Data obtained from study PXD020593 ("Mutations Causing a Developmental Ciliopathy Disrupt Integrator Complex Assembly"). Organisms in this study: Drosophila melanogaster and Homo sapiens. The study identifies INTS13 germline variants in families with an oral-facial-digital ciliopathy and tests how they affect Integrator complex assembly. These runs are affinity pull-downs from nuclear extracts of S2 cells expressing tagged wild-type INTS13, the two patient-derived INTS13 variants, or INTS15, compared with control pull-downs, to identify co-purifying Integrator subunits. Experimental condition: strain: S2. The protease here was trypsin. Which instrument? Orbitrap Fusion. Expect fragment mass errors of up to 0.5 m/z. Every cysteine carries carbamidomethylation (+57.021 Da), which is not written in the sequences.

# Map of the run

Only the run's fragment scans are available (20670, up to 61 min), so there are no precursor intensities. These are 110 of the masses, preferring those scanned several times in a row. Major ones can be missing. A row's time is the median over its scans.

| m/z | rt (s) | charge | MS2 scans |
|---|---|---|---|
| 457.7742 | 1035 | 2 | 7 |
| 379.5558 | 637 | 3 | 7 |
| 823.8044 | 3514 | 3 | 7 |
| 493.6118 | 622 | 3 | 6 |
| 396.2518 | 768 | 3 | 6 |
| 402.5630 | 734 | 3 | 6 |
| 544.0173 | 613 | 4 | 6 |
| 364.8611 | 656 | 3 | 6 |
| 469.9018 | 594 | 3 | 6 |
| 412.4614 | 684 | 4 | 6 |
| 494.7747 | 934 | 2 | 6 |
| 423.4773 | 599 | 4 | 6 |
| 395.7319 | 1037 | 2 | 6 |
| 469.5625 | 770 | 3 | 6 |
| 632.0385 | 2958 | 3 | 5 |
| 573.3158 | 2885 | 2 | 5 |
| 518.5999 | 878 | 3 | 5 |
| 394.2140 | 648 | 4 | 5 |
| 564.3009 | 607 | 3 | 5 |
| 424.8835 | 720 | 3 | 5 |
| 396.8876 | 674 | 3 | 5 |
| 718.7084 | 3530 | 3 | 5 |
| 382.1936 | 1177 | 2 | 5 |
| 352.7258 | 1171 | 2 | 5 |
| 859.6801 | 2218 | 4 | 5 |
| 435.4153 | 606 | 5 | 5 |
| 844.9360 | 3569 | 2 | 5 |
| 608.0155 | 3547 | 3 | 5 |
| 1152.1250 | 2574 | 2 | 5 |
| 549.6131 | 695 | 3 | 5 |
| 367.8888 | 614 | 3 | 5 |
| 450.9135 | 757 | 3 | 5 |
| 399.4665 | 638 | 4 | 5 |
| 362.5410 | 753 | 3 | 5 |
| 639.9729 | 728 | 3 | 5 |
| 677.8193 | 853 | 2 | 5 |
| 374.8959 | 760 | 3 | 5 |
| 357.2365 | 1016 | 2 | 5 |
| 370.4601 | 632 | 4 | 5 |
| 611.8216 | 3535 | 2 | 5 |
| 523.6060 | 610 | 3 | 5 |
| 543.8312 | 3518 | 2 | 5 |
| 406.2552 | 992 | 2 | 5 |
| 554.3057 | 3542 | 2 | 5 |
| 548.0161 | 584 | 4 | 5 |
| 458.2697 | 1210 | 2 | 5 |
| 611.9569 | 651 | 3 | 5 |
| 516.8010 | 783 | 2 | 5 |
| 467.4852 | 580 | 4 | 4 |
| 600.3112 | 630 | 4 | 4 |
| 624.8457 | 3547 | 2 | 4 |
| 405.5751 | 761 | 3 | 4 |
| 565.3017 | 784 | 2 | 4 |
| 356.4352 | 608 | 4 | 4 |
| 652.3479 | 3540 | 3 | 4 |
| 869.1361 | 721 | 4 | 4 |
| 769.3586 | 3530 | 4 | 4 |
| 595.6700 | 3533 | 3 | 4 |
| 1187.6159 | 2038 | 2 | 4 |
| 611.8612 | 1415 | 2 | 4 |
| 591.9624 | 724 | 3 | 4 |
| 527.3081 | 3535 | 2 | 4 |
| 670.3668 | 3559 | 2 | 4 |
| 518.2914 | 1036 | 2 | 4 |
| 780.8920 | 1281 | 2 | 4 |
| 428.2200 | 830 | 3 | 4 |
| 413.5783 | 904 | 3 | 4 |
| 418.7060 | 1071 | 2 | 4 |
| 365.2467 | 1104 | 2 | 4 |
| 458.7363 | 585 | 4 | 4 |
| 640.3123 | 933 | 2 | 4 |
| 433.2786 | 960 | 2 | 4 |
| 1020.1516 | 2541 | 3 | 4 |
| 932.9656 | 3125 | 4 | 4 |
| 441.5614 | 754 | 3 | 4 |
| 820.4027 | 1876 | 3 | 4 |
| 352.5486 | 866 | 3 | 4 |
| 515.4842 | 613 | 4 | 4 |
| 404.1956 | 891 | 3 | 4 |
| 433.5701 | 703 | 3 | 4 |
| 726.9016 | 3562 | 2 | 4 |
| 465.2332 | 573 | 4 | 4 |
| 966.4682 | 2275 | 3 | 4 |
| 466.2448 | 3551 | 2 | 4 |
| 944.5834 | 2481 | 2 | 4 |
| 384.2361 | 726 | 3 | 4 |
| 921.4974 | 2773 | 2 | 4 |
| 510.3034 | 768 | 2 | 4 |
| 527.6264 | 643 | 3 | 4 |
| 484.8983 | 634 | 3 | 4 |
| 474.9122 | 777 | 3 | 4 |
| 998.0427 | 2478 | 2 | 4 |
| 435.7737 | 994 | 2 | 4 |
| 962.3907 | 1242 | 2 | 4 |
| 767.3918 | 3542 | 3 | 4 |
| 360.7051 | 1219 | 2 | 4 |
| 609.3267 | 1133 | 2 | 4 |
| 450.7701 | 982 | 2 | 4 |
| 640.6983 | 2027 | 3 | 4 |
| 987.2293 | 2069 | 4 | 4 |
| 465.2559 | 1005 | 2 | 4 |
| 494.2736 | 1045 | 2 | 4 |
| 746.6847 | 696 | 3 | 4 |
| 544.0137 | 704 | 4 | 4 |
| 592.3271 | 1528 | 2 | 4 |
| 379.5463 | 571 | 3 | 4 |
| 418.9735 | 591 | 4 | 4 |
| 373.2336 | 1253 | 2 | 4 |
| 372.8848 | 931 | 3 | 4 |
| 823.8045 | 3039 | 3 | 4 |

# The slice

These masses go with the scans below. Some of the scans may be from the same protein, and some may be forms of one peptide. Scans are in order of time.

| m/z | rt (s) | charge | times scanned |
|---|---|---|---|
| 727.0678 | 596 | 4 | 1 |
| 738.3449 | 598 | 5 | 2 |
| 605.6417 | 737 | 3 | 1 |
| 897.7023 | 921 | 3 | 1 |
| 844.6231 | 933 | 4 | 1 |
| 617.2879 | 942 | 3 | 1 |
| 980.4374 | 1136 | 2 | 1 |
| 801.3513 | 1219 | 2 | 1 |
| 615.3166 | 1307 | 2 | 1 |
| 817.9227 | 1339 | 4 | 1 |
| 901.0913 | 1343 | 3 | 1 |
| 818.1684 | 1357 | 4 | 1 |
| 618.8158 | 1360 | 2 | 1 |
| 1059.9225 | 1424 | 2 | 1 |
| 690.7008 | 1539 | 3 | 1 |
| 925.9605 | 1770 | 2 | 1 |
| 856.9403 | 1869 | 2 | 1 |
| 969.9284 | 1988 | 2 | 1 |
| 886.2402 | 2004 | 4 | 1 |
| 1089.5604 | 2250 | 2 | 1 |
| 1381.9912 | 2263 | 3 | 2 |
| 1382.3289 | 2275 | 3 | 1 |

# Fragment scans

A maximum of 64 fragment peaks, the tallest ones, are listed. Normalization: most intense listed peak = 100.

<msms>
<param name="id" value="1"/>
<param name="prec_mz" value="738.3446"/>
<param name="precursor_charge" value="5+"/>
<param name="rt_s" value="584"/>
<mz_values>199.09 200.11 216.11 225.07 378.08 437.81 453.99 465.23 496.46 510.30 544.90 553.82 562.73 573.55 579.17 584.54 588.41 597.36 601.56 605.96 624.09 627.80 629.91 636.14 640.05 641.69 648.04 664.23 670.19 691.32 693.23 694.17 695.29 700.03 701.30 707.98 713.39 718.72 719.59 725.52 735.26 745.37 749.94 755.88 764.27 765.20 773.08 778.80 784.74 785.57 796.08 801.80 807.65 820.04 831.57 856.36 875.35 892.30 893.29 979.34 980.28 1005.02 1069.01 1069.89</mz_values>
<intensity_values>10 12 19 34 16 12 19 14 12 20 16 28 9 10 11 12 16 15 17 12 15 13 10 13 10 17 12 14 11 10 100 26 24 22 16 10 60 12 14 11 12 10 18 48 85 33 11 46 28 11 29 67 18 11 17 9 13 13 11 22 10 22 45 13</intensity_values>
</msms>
Match: SHGGRPLSNLSSTSSSSHTQQQSSAAQSQAGGNSGSSK (confidence 99%)
Protein: Kismet, isoform E (kis, M9NDB7)
Matched peaks: 378.08 = y4 | 465.23 = y5 +S | 579.17 = y6 +N | 636.14 = y7 +G | 693.23 = y8 +G | 764.27 = y9 +A | 892.30 = y10 +Q | 979.34 = y11 +S | 225.07 = b2 +SH | 510.30 = b10++ | 553.82 = b11++ +S | 597.36 = b12++ +S | 648.04 = b13++ +T | 691.32 = b14++ +S | 1005.02 = b20++ | 1069.01 = b21++ +Q | 713.39 = b21+++ | 755.88 = b22+++ +Q | 216.11 = y2-H2O | 875.35 = y10-NH3 | 778.80 = b16++ or b23-H2O+++ | 694.17 = y8 isotope | 765.20 = y9 isotope | 980.28 = y11 isotope

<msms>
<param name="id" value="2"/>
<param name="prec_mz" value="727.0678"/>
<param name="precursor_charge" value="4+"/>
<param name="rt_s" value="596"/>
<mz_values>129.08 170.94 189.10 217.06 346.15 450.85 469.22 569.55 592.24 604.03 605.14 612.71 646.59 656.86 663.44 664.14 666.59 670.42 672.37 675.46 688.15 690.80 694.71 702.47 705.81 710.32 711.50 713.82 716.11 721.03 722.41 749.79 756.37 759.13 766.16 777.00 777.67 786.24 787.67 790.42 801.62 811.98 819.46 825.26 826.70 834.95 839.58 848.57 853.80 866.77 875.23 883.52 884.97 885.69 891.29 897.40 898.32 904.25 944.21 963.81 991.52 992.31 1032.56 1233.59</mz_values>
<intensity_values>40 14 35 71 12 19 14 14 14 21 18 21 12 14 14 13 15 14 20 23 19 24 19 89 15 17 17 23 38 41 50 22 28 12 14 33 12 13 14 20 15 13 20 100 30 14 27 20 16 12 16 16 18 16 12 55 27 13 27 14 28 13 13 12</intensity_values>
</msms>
Match: SEESPEKHDTADNLEDKNSDAEESTK (confidence 99%)
Protein: Kismet, isoform E (kis, M9NDB7)
Matched peaks: 790.42 = y14++ | 883.52 = y16++ +AD | 991.52 = y18++ +DT | 749.79 = y20+++ +KH | 825.26 = y22+++ +PE | 897.40 = y24+++ +ES | 217.06 = b2 +SE | 346.15 = b3 +E | 721.03 = b13++ | 777.00 = b14++ +L | 963.81 = b17++ +EDK | 129.08 = y1-H2O | 189.10 = a2 | 664.14 = y6 or b12++

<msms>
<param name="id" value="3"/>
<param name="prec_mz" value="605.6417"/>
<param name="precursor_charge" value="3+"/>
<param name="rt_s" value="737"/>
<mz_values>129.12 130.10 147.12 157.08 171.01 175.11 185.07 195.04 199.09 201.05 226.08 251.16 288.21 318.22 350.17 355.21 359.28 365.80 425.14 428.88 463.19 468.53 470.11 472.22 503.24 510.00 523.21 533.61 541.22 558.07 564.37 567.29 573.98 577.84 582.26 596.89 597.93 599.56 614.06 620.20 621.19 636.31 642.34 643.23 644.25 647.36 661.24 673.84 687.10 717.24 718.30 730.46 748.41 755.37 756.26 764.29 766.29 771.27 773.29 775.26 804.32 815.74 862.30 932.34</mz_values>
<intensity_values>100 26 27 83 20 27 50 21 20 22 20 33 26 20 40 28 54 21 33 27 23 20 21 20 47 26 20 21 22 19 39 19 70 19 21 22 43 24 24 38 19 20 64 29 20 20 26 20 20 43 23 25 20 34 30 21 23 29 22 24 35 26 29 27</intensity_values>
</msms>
Match: AIEEDKSSTVLTADHAK (confidence 99%)
Protein: Kismet, isoform E (kis, M9NDB7)
Matched peaks: 147.12 = y1 +K | 355.21 = y3 +HA | 541.22 = y5 +AD | 642.34 = y6 +T | 755.37 = y7 +L | 687.10 = y13++ | 185.07 = b2 +AI | 773.29 = b7 | 673.84 = b13++ | 129.12 = y1-H2O | 472.22 = b9-H2O++ | 157.08 = a2 | 643.23 = y6 isotope

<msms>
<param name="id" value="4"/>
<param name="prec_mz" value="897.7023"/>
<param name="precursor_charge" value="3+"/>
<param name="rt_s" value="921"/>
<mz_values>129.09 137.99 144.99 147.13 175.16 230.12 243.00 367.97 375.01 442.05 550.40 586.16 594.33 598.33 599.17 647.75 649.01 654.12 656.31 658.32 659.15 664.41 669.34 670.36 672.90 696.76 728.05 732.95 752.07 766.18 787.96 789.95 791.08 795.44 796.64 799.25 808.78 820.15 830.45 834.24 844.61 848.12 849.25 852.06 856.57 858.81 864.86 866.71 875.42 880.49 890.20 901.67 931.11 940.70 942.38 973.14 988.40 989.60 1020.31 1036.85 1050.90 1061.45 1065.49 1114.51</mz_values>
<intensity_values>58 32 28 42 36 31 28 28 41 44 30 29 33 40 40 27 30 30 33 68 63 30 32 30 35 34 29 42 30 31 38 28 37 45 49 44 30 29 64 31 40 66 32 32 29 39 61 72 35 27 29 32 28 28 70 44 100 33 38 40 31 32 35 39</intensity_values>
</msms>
Match: DGGSGDDSVGIGDENPSGSSAATN[Deamidated]GHDSK (confidence 75%); or something else (confidence 25%)
Protein: WD repeat-containing protein 26 homolog (CG7611, Q7K0L4), if the peptide is right
Matched peaks: 147.13 = y1 +K | 658.32 = y6 | 830.45 = y8 +AT | 901.67 = y9 +A | 988.40 = y10 +S | 866.71 = y18++ | 230.12 = b3 +DGG | 808.78 = b18++ | 129.09 = y1-H2O | 586.16 = b7-H2O | 728.05 = b16-H2O++ | 144.99 = a2

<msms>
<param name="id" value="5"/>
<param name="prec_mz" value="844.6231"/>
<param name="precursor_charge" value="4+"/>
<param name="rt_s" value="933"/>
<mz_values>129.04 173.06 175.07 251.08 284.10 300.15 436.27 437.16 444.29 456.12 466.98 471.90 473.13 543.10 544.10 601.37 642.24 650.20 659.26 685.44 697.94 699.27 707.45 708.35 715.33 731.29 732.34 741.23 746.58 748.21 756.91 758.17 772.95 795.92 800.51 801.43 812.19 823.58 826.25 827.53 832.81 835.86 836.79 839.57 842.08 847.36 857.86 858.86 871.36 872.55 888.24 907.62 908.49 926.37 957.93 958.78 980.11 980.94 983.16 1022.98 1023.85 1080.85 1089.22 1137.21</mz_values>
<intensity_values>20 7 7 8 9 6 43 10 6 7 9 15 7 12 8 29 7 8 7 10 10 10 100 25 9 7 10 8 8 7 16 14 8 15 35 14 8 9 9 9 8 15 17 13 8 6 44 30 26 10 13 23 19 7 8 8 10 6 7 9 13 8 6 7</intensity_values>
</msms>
Match: GSNEDEKEAEAGDETVDSVPDSAGDPASTPSRR (confidence 90%)
Protein: Kismet, isoform E (kis, M9NDB7)
Matched peaks: 175.07 = y1 +R | 436.27 = y8++ | 601.37 = y12++ | 707.45 = y14++ +PD | 756.91 = y15++ +V | 800.51 = y16++ +S | 857.86 = y17++ +D | 907.62 = y18++ +V | 957.93 = y19++ +T | 1022.98 = y20++ +E | 958.78 = y28+++ | 731.29 = b14++ | 685.44 = y6-H2O | 732.34 = a7 | 871.36 = y8 or b8-H2O

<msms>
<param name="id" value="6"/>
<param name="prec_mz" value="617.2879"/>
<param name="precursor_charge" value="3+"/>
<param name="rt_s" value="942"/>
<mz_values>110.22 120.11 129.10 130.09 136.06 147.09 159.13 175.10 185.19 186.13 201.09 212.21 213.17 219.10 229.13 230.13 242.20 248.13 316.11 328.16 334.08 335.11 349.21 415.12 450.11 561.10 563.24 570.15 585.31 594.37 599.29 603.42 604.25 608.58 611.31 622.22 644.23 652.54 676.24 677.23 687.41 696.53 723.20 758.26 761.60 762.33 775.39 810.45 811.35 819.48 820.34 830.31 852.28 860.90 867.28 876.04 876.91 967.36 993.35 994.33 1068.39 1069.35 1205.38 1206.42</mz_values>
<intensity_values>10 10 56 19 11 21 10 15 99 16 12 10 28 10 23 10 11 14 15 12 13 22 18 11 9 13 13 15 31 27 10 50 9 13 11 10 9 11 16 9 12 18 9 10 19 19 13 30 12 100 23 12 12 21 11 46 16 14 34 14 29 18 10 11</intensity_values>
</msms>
Match: VLDMSVHTDETSGETTK (confidence 99%)
Protein: Kismet, isoform E (kis, M9NDB7)
Matched peaks: 147.09 = y1 +K | 248.13 = y2 +T | 349.21 = y3 +T | 175.10 = y3++ | 622.22 = y6 +SGE | 723.20 = y7 +T | 967.36 = y9 +DE | 1068.39 = y10 +T | 1205.38 = y11 +H | 603.42 = y11++ | 696.53 = y13++ +SV | 762.33 = y14++ +M | 819.48 = y15++ +D | 876.04 = y16++ +L | 213.17 = b2 +VL | 328.16 = b3 +D | 129.10 = y1-H2O | 810.45 = y15-H2O++ | 185.19 = a2 | 852.28 = y8 or b16++ | 611.31 = precursor-H2O+++ | 110.22 = Imm-H | 1069.35 = y10 isotope

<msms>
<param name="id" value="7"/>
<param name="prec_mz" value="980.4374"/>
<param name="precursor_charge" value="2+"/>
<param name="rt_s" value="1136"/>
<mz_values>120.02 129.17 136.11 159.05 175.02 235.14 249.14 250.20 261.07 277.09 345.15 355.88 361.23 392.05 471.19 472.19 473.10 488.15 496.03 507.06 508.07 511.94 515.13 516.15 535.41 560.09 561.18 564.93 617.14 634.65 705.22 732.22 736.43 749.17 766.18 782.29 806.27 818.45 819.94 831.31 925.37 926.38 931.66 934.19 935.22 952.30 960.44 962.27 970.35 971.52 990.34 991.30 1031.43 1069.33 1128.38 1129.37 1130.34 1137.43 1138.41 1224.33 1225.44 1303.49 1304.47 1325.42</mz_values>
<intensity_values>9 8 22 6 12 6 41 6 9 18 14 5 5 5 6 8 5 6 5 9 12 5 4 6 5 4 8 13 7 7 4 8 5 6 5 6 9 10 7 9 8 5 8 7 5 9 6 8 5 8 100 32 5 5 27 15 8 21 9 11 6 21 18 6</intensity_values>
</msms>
Match: GSTSSSQTSFPSGGMTDAVR (confidence 99%)
Protein: Transcription elongation factor S-II (TfIIS, P20232)
Matched peaks: 175.02 = y1 +R | 345.15 = y3 +AV | 561.18 = y5 +TD | 749.17 = y7 +GM | 806.27 = y8 +G | 990.34 = y10 +PS | 1137.43 = y11 +F | 1224.33 = y12 +S | 1325.42 = y13 +T | 507.06 = b6 | 970.35 = b10 | 732.22 = y7-NH3 | 617.14 = b7-H2O | 952.30 = b10-H2O | 392.05 = a5 | 971.52 = precursor-H2O++ | 120.02 = Imm-F | 991.30 = y10 isotope | 1138.41 = y11 isotope | 1225.44 = y12 isotope

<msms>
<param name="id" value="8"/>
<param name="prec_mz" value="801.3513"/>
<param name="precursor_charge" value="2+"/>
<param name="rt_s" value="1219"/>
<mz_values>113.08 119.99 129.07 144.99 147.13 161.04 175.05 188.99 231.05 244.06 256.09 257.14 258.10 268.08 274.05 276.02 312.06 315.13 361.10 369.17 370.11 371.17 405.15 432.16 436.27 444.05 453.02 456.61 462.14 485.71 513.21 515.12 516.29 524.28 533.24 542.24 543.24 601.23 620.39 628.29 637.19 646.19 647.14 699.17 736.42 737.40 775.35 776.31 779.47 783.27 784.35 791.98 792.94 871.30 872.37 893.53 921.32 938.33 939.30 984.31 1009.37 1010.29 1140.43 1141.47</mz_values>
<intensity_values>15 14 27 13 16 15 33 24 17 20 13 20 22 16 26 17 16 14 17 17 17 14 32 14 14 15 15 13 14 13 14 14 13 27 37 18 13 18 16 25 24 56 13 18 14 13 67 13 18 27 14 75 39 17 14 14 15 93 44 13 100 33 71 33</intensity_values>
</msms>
Match: GMSGEMAYELQTER (confidence 99%)
Protein: Hemolectin (Hml, Q9U5D0)
Matched peaks: 175.05 = y1 +R | 405.15 = y3 +TE | 533.24 = y4 +Q | 646.19 = y5 +L | 775.35 = y6 +E | 938.33 = y7 +Y | 1009.37 = y8 +A | 1140.43 = y9 +M | 188.99 = b2 +GM | 276.02 = b3 +S | 462.14 = b5 +GE | 628.29 = y5-H2O | 921.32 = y7-NH3 | 258.10 = b3-H2O | 315.13 = b4-H2O | 444.05 = b5-H2O | 161.04 = a2 | 791.98 = precursor-H2O++ | 647.14 = y5 isotope | 776.31 = y6 isotope | 939.30 = y7 isotope | 1010.29 = y8 isotope | 1141.47 = y9 isotope

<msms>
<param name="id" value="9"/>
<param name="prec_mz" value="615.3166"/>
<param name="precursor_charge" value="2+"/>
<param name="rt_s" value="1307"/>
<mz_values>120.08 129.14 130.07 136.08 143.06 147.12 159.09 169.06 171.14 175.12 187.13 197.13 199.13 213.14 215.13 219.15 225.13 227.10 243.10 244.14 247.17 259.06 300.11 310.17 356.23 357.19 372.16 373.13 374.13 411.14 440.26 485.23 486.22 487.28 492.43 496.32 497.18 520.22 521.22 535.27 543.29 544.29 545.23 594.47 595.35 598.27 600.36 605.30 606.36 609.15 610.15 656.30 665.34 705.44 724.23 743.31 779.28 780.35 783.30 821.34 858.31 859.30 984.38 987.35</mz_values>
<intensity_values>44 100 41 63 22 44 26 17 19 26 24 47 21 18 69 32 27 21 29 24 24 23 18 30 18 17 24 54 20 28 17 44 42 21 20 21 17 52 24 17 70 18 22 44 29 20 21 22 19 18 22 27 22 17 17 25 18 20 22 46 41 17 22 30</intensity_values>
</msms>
Match: ELEDSLGPLEK (confidence 95%)
Protein: Nuclear pore glycoprotein p62 (Nup62, Q7JXF5)
Matched peaks: 147.12 = y1 +K | 543.29 = y5 | 656.30 = y6 +L | 743.31 = y7 +S | 858.31 = y8 +D | 987.35 = y9 +E | 243.10 = b2 +EL | 259.06 = y2-NH3 | 225.13 = b2-H2O | 215.13 = a2 | 544.29 = y5 isotope | 859.30 = y8 isotope

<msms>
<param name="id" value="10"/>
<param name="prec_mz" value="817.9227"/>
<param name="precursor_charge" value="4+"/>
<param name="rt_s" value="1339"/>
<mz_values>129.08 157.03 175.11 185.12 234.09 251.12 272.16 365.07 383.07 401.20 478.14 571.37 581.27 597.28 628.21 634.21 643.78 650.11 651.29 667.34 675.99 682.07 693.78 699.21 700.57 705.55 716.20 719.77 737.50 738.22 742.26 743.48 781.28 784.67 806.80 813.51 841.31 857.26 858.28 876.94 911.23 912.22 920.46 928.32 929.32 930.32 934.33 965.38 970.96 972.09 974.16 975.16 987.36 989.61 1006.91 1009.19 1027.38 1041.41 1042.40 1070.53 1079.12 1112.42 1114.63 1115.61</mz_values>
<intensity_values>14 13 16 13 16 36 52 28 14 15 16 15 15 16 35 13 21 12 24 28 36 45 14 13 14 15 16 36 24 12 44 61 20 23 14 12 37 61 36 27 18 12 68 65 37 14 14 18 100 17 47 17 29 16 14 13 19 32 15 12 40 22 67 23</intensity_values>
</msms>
Match: LHNIRPPDAASEVKDSDTPIALADNGGLEPR (confidence 99%)
Protein: FI23914p1 (HIPP1, Q9VPB0)
Matched peaks: 175.11 = y1 +R | 272.16 = y2 +P | 401.20 = y3 +E | 628.21 = y6 +GGL | 742.26 = y7 +N | 857.26 = y8 +D | 928.32 = y9 +A | 1041.41 = y10 +L | 1112.42 = y11 +A | 1006.91 = y29+++ | 251.12 = b2 +LH | 365.07 = b3 +N | 478.14 = b4 +I | 634.21 = b5 +R | 651.29 = b12++ | 974.16 = b18++ | 682.07 = b19+++ +P | 1079.12 = b20++ +I | 719.77 = b20+++ | 1114.63 = b21++ +A | 743.48 = b21+++ | 781.28 = b22+++ +L | 157.03 = y1-H2O | 383.07 = y3-H2O | 858.28 = y8 isotope | 929.32 = y9 isotope | 1042.40 = y10 isotope

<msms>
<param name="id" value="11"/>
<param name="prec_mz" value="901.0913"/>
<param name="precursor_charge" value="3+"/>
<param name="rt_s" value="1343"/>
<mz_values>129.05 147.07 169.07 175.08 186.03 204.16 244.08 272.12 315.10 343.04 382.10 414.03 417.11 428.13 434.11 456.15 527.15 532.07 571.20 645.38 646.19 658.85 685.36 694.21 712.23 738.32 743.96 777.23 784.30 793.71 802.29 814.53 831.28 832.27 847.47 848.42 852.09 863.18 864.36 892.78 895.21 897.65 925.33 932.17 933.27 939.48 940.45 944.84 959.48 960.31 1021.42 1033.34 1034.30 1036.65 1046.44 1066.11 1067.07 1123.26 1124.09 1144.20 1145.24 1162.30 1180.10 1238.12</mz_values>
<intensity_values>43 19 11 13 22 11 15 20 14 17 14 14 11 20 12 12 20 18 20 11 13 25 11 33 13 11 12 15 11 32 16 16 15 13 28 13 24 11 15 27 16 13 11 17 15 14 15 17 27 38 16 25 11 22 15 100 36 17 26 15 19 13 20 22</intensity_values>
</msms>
Match: KVDIDPDACERDETEDLVLSEPR (confidence 80%); or something else (confidence 20%)
Protein: Kismet, isoform E (kis, M9NDB7), if the peptide is right
Matched peaks: 175.08 = y1 +R | 272.12 = y2 +P | 960.31 = y16++ | 1066.11 = y18++ +PD | 1180.10 = y20++ +ID | 343.04 = b3 +KVD | 456.15 = b4 +I | 571.20 = b5 +D | 944.84 = b16++ | 315.10 = a3 | 895.21 = precursor-H2O+++

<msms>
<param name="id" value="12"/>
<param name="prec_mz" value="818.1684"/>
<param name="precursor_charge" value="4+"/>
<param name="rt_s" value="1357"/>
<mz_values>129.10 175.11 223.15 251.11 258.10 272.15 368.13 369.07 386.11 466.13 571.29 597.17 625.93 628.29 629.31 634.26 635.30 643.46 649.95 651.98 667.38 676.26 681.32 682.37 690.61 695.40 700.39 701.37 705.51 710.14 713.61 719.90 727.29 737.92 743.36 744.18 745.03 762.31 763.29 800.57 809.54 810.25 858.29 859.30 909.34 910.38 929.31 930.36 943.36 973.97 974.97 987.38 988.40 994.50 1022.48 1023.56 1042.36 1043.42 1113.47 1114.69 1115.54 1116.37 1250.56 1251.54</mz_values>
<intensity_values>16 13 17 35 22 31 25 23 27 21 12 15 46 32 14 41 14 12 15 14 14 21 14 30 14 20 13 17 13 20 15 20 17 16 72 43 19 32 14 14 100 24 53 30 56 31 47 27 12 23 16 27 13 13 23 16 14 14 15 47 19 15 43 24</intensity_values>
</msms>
Compared with scan 10, the neutral mass is about 0.98 Da heavier. The peaks in common include scan 10's b5, b18++, b19+++, b20+++, b21++, y1, y2 and y6.
Match: LHNIRPPDAASEVKDSDTPIALADN[Deamidated]GGLEPR (confidence 95%)
Protein: FI23914p1 (HIPP1, Q9VPB0)
Matched peaks: 175.11 = y1 +R | 272.15 = y2 +P | 571.29 = y5 +GLE | 628.29 = y6 +G | 743.36 = y7 +N[Deamidated] | 858.29 = y8 +D | 929.31 = y9 +A | 1042.36 = y10 +L | 1113.47 = y11 +A | 251.11 = b2 +LH | 634.26 = b5 +NIR | 943.36 = b8 +PPD | 973.97 = b18++ | 649.95 = b18+++ | 1022.48 = b19++ +P | 682.37 = b19+++ | 719.90 = b20+++ +I | 1114.69 = b21++ +A | 223.15 = a2 | 629.31 = y6 isotope | 635.30 = b5 isotope | 744.18 = y7 isotope | 859.30 = y8 isotope | 930.36 = y9 isotope

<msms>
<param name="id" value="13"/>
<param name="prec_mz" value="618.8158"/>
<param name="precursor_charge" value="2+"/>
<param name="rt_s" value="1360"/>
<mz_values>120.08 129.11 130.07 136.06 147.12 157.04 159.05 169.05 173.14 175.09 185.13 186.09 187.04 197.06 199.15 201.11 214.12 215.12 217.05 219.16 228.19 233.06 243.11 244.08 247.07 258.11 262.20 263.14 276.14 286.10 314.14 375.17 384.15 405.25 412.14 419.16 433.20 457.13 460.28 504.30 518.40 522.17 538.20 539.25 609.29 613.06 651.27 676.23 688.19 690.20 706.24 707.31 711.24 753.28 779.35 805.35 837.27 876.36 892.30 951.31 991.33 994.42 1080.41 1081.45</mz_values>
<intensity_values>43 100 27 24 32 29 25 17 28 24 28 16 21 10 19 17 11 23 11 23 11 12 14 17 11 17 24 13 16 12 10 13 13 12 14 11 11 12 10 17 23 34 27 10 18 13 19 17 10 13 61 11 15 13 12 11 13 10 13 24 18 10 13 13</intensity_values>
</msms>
Match: GVEGGWIYVEK (confidence 99%)
Protein: Hemolectin (Hml, Q9U5D0)
Matched peaks: 147.12 = y1 +K | 276.14 = y2 +E | 375.17 = y3 +V | 538.20 = y4 +Y | 651.27 = y5 +I | 837.27 = y6 +W | 419.16 = y6++ | 951.31 = y8 +GG | 1080.41 = y9 +E | 157.04 = b2 +GV | 286.10 = b3 +E | 876.36 = y7-H2O | 129.11 = a2 | 258.11 = a3 or y2-H2O | 136.06 = Imm-Y | 159.05 = Imm-W | 539.25 = y4 isotope

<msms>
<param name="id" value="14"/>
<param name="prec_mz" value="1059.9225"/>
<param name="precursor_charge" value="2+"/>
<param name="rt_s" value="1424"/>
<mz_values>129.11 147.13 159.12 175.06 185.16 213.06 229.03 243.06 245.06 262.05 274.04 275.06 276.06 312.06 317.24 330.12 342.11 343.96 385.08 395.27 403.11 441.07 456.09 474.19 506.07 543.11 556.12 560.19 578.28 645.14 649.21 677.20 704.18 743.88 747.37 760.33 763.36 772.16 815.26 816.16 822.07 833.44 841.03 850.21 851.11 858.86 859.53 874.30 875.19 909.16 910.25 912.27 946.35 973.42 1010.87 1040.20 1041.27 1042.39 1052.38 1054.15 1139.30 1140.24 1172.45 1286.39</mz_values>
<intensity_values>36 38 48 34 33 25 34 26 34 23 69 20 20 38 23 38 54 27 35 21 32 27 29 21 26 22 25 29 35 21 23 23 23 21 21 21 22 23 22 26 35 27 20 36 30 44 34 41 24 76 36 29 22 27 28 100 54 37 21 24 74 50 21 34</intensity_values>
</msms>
Match: SADEPMTTFVMCNECGNR (confidence 99%)
Protein: Transcription elongation factor S-II (TfIIS, P20232)
Matched peaks: 175.06 = y1 +R | 506.07 = y4 +CGN | 909.16 = y7 +CNE | 1040.20 = y8 +M | 1139.30 = y9 +V | 1286.39 = y10 +F | 858.86 = y14++ | 159.12 = b2 +SA | 274.04 = b3 +D | 403.11 = b4 +E | 385.08 = b4-H2O | 815.26 = b8-H2O | 816.16 = b8-NH3 | 704.18 = a7 | 910.25 = y7 isotope | 1041.27 = y8 isotope | 1140.24 = y9 isotope

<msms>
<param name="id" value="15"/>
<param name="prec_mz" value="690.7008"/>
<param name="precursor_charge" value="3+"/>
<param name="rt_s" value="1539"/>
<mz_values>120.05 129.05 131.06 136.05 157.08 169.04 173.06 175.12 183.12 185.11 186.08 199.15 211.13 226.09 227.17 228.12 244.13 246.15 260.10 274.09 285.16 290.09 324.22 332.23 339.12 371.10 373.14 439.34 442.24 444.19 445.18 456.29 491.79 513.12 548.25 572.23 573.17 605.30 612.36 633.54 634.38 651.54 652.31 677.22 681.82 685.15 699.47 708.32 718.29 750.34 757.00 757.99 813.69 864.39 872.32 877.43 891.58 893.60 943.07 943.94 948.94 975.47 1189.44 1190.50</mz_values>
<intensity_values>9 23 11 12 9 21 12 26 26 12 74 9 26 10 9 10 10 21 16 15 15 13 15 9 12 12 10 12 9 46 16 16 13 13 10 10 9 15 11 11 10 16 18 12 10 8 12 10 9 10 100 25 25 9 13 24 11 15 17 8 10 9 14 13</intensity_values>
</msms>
Match: GQVCLPIISTENWKPATR (confidence 99%)
Protein: Ubiquitin-conjugating enzyme E2-18 kDa (Ubc10, Q7K738)
Matched peaks: 175.12 = y1 +R | 444.19 = y4 +PAT | 572.23 = y5 +K | 872.32 = y7 +NW | 652.31 = y11++ | 708.32 = y12++ +I | 757.00 = y13++ +P | 813.69 = y14++ +L | 893.60 = y15++ +C | 943.07 = y16++ +V | 186.08 = b2 +GQ | 285.16 = b3 +V | 948.94 = b17++ | 157.08 = y1-H2O | 169.04 = b2-NH3 | 750.34 = b7-H2O or b13++

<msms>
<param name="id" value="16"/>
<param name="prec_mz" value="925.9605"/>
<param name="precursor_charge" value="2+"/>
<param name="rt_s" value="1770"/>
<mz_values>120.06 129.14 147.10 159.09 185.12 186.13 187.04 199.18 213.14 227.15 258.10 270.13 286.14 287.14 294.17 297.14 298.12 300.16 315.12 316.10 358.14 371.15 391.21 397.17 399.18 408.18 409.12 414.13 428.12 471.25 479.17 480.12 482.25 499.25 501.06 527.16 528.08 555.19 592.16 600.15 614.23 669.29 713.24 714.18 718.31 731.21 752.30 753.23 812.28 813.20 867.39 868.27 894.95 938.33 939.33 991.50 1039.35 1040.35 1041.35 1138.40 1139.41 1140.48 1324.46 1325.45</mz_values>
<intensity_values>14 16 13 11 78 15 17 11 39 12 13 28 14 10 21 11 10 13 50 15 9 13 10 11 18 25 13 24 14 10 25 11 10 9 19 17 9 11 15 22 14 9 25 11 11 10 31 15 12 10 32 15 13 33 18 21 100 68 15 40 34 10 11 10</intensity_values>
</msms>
Match: VIGEQWVTADCLANFK (confidence 99%)
Protein: FI23914p1 (HIPP1, Q9VPB0)
Matched peaks: 147.10 = y1 +K | 294.17 = y2 +F | 408.18 = y3 +N | 479.17 = y4 +A | 592.16 = y5 +L | 752.30 = y6 +C | 867.39 = y7 +D | 938.33 = y8 +A | 1039.35 = y9 +T | 1138.40 = y10 +V | 1324.46 = y11 +W | 213.14 = b2 +VI | 270.13 = b3 +G | 399.18 = b4 +E | 527.16 = b5 +Q | 713.24 = b6 +W | 812.28 = b7 +V | 185.12 = a2 | 371.15 = a4 | 499.25 = a5 | 120.06 = Imm-F | 159.09 = Imm-W | 480.12 = y4 isotope | 714.18 = b6 isotope | 753.23 = y6 isotope | 868.27 = y7 isotope | 939.33 = y8 isotope | 1040.35 = y9 isotope | 1139.41 = y10 isotope | 1325.45 = y11 isotope

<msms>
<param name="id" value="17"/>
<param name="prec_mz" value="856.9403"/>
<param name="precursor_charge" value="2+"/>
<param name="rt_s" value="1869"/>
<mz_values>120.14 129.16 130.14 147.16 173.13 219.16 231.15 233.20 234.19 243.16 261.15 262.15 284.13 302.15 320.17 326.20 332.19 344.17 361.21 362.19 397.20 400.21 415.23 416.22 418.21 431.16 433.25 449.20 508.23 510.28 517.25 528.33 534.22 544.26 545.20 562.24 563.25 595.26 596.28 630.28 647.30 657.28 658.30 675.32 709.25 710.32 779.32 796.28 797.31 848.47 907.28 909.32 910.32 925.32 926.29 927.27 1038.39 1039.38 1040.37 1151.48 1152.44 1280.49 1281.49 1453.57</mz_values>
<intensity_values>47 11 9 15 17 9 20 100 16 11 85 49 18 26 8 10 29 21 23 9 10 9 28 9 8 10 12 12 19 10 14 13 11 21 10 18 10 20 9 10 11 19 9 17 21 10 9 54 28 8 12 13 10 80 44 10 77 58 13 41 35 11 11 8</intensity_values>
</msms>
Match: LFATELLESNSFVDK (confidence 99%)
Protein: FI23914p1 (HIPP1, Q9VPB0)
Matched peaks: 147.16 = y1 +K | 262.15 = y2 +D | 361.21 = y3 +V | 508.23 = y4 +F | 595.26 = y5 +S | 709.25 = y6 +N | 796.28 = y7 +S | 925.32 = y8 +E | 1038.39 = y9 +L | 1151.48 = y10 +L | 1280.49 = y11 +E | 261.15 = b2 +LF | 332.19 = b3 +A | 433.25 = b4 +T | 562.24 = b5 +E | 675.32 = b6 +L | 129.16 = y1-H2O | 344.17 = y3-NH3 | 779.32 = y7-NH3 | 243.16 = b2-H2O | 415.23 = b4-H2O | 544.26 = b5-H2O | 657.28 = b6-H2O | 233.20 = a2 | 534.22 = a5 | 647.30 = a6 | 120.14 = Imm-F | 416.22 = b4-H2O isotope | 596.28 = y5 isotope | 658.30 = b6-H2O isotope | 710.32 = y6 isotope | 797.31 = y7 isotope | 926.29 = y8 isotope | 1039.38 = y9 isotope | 1152.44 = y10 isotope

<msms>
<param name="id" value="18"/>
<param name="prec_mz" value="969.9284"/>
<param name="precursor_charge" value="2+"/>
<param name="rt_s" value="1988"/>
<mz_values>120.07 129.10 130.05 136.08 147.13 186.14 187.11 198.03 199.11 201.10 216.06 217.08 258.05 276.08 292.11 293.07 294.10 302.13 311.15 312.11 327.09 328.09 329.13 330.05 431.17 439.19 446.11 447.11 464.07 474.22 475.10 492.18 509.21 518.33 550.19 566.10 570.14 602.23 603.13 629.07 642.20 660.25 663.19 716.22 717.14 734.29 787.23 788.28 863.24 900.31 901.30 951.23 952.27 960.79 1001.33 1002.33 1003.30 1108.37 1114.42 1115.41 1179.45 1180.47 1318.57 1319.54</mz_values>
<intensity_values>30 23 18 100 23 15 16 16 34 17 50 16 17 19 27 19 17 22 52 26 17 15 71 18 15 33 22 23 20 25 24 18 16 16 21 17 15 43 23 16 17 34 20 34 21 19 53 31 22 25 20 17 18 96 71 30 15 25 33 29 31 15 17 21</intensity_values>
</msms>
Match: DWESEIANMEALSGSSGR (confidence 99%)
Protein: Kismet, isoform E (kis, M9NDB7)
Matched peaks: 550.19 = y6 | 663.19 = y7 +L | 734.29 = y8 +A | 863.24 = y9 +E | 1108.37 = y11 +NM | 1179.45 = y12 +A | 302.13 = b2 +DW | 431.17 = b3 +E | 518.33 = b4 +S | 446.11 = y5-NH3 | 629.07 = b5-H2O | 960.79 = precursor-H2O++ | 1180.47 = y12 isotope

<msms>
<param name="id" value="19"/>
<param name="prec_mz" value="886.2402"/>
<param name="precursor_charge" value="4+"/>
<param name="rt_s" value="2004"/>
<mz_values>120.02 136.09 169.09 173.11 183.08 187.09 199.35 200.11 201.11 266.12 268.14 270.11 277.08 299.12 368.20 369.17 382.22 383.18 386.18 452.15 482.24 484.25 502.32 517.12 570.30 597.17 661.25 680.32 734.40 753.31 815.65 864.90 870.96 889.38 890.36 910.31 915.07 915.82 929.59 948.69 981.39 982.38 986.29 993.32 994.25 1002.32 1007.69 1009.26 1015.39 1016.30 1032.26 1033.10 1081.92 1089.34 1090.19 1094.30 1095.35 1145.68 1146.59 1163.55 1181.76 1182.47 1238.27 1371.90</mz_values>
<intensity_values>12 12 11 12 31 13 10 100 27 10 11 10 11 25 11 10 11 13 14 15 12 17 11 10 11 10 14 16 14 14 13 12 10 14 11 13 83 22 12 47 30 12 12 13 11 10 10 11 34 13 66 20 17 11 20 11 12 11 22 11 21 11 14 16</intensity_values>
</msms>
Match: AQVSLSLTPAVLALDPEEKIPTEHILDVSQVTK (confidence 99%)
Protein: General transcription factor IIF subunit 2 (TfIIFbeta, P41900)
Matched peaks: 661.25 = y6 | 889.38 = y8 +LD | 570.30 = y10++ +HI | 1032.26 = y18++ | 1146.59 = y20++ +LD | 1181.76 = y21++ +A | 1238.27 = y22++ +L | 1371.90 = y25++ +PAV | 915.07 = y25+++ | 948.69 = y26+++ +T | 986.29 = y27+++ +L | 1015.39 = y28+++ +S | 1081.92 = y30+++ +SL | 200.11 = b2 +AQ | 299.12 = b3 +V | 386.18 = b4 +S | 183.08 = b2-NH3 | 368.20 = b4-H2O | 482.24 = b5-NH3

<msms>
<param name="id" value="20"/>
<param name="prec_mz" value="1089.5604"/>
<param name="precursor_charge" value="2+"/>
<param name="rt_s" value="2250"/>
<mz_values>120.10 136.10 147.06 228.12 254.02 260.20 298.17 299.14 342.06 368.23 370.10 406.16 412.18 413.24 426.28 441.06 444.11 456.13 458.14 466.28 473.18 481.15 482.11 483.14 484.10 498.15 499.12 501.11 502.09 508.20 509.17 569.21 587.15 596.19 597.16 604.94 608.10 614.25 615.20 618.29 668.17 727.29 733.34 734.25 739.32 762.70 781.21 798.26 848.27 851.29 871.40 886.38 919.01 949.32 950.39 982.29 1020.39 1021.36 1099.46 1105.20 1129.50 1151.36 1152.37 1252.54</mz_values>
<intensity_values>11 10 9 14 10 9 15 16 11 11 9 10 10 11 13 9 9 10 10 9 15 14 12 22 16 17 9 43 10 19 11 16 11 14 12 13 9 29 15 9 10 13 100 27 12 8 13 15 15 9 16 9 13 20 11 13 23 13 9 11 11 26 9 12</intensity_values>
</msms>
Match: DSLNALLAQTMATDPQTFLK (confidence 99%)
Protein: Kismet, isoform E (kis, M9NDB7)
Matched peaks: 147.06 = y1 +K | 260.20 = y2 +L | 508.20 = y4 +TF | 733.34 = y6 +PQ | 848.27 = y7 +D | 949.32 = y8 +T | 1020.39 = y9 +A | 1151.36 = y10 +M | 1252.54 = y11 +T | 501.11 = b5 | 614.25 = b6 +L | 727.29 = b7 +L | 798.26 = b8 +A | 483.14 = b5-H2O | 596.19 = b6-H2O | 781.21 = b8-NH3 | 473.18 = a5 | 120.10 = Imm-F | 502.09 = b5 isotope | 615.20 = b6 isotope | 734.25 = y6 isotope | 950.39 = y8 isotope | 1021.36 = y9 isotope | 1152.37 = y10 isotope

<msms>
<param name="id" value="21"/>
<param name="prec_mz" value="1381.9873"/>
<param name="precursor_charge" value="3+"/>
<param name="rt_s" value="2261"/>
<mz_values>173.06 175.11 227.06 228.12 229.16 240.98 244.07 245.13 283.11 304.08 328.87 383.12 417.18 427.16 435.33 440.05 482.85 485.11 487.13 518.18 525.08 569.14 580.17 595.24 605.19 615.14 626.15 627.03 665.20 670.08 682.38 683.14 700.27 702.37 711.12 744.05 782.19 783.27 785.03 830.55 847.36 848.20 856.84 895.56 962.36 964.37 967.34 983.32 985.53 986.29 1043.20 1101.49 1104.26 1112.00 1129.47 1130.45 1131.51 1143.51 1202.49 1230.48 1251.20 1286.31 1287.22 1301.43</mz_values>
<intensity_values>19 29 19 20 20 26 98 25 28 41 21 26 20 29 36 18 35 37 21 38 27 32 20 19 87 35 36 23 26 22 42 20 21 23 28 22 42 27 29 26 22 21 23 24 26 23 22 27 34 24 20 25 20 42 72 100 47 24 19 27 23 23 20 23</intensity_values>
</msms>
Match: TAALETLSESAGPTDLENELANLN[Deamidated]GSEEGPGLDELSTLER (confidence 65%); or TAALETLSESAGPTDLENELAN[Deamidated]LNGSEEGPGLDELSTLER (confidence 15%); or TAALETLSESAGPTDLEN[Deamidated]ELANLNGSEEGPGLDELSTLER (confidence 10%)
Protein: FI23914p1 (HIPP1, Q9VPB0)
Matched peaks (best match): 175.11 = y1 +R | 304.08 = y2 +E | 417.18 = y3 +L | 518.18 = y4 +T | 605.19 = y5 +S | 847.36 = y7 +EL | 962.36 = y8 +D | 173.06 = b2 +TA | 244.07 = b3 +A | 569.14 = b6-H2O | 682.38 = b7-H2O | 700.27 = b7 or y6-H2O

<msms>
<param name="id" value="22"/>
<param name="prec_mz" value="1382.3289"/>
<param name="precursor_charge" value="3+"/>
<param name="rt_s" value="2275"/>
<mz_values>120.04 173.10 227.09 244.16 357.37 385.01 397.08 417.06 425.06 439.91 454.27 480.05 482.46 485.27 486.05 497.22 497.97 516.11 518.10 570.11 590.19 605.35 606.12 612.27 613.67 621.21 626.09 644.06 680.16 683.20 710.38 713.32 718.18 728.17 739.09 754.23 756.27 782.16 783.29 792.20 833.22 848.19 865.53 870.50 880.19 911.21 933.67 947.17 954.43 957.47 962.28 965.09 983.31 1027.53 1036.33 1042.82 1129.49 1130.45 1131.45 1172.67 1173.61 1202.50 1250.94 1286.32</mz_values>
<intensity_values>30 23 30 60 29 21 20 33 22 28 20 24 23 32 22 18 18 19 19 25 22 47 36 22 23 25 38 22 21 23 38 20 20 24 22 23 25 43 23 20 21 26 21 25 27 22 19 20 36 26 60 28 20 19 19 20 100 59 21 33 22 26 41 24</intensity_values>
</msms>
Match: TAALETLSESAGPTDLENELANLN[Deamidated]GSEEGPGLDELSTLER as its M+1 isotope (confidence 45%); or TAALETLSESAGPTDLENELANLNGSEEGPGLDELSTLER as its M+2 isotope (confidence 30%); or TAALETLSESAGPTDLENELAN[Deamidated]LNGSEEGPGLDELSTLER as its M+1 isotope (confidence 10%); or something else (confidence 15%)
Protein: FI23914p1 (HIPP1, Q9VPB0)
Matched peaks (best match): 417.06 = y3 +LER | 518.10 = y4 +T | 605.35 = y5 +S | 718.18 = y6 +L | 962.28 = y8 +DE | 644.06 = y12++ | 1172.67 = y22++ | 173.10 = b2 +TA | 244.16 = b3 +A | 357.37 = b4 +L

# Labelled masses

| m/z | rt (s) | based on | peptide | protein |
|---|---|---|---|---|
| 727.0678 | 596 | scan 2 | SEESPEKHDTADNLEDKNSDAEESTK | kis |
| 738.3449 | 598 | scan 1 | SHGGRPLSNLSSTSSSSHTQQQSSAAQSQAGGNSGSSK | kis |
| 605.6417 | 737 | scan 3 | AIEEDKSSTVLTADHAK | kis |
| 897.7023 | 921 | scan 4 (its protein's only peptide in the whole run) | DGGSGDDSVGIGDENPSGSSAATN[Deamidated]GHDSK (uncertain) | CG7611, if the peptide is right (rests on one peptide) |
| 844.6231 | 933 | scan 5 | GSNEDEKEAEAGDETVDSVPDSAGDPASTPSRR | kis |
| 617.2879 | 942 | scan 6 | VLDMSVHTDETSGETTK | kis |
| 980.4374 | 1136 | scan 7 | GSTSSSQTSFPSGGMTDAVR | TfIIS |
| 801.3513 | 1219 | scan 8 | GMSGEMAYELQTER | Hml |
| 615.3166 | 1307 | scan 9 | ELEDSLGPLEK | Nup62 |
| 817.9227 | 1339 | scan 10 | LHNIRPPDAASEVKDSDTPIALADNGGLEPR | HIPP1 |
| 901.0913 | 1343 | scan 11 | KVDIDPDACERDETEDLVLSEPR (uncertain) | kis, if the peptide is right |
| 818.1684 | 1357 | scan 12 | LHNIRPPDAASEVKDSDTPIALADN[Deamidated]GGLEPR | HIPP1 |
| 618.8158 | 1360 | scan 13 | GVEGGWIYVEK | Hml |
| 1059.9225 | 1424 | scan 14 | SADEPMTTFVMCNECGNR | TfIIS |
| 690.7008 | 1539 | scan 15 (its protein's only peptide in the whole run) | GQVCLPIISTENWKPATR | Ubc10 (rests on one peptide) |
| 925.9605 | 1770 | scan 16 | VIGEQWVTADCLANFK | HIPP1 |
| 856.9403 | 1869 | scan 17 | LFATELLESNSFVDK | HIPP1 |
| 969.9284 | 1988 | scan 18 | DWESEIANMEALSGSSGR | kis |
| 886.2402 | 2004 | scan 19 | AQVSLSLTPAVLALDPEEKIPTEHILDVSQVTK | TfIIFbeta |
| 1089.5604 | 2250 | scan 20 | DSLNALLAQTMATDPQTFLK | kis |
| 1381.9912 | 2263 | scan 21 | TAALETLSESAGPTDLENELANLN[Deamidated]GSEEGPGLDELSTLER (uncertain) | HIPP1 |
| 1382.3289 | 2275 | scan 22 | TAALETLSESAGPTDLENELANLN[Deamidated]GSEEGPGLDELSTLER as its M+1 isotope (uncertain) | HIPP1 |

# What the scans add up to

- Scans 1, 2, 3, 5, 6, 18 and 20: 7 peptides of Kismet, isoform E (kis, M9NDB7). These scans cover residues 1416-1448, 1774-1790, 1945-1961, 3429-3454, 3903-3920, 4163-4182 and 4376-4413 of its 5252 residues. Scan 11 may belong here too.
- Scans 7 and 14: 2 peptides of Transcription elongation factor S-II (TfIIS, P20232). These scans cover residues 135-154 and 292-309 of its 313 residues.
- Scans 8 and 13: 2 peptides of Hemolectin (Hml, Q9U5D0). These scans cover residues 419-432 and 1884-1894 of its 3843 residues.
- Scans 10, 12, 16, 17, 21 and 22: 4 peptides of FI23914p1 (HIPP1, Q9VPB0). These scans cover residues 34-73, 78-108, 838-852 and 903-918 of its 926 residues.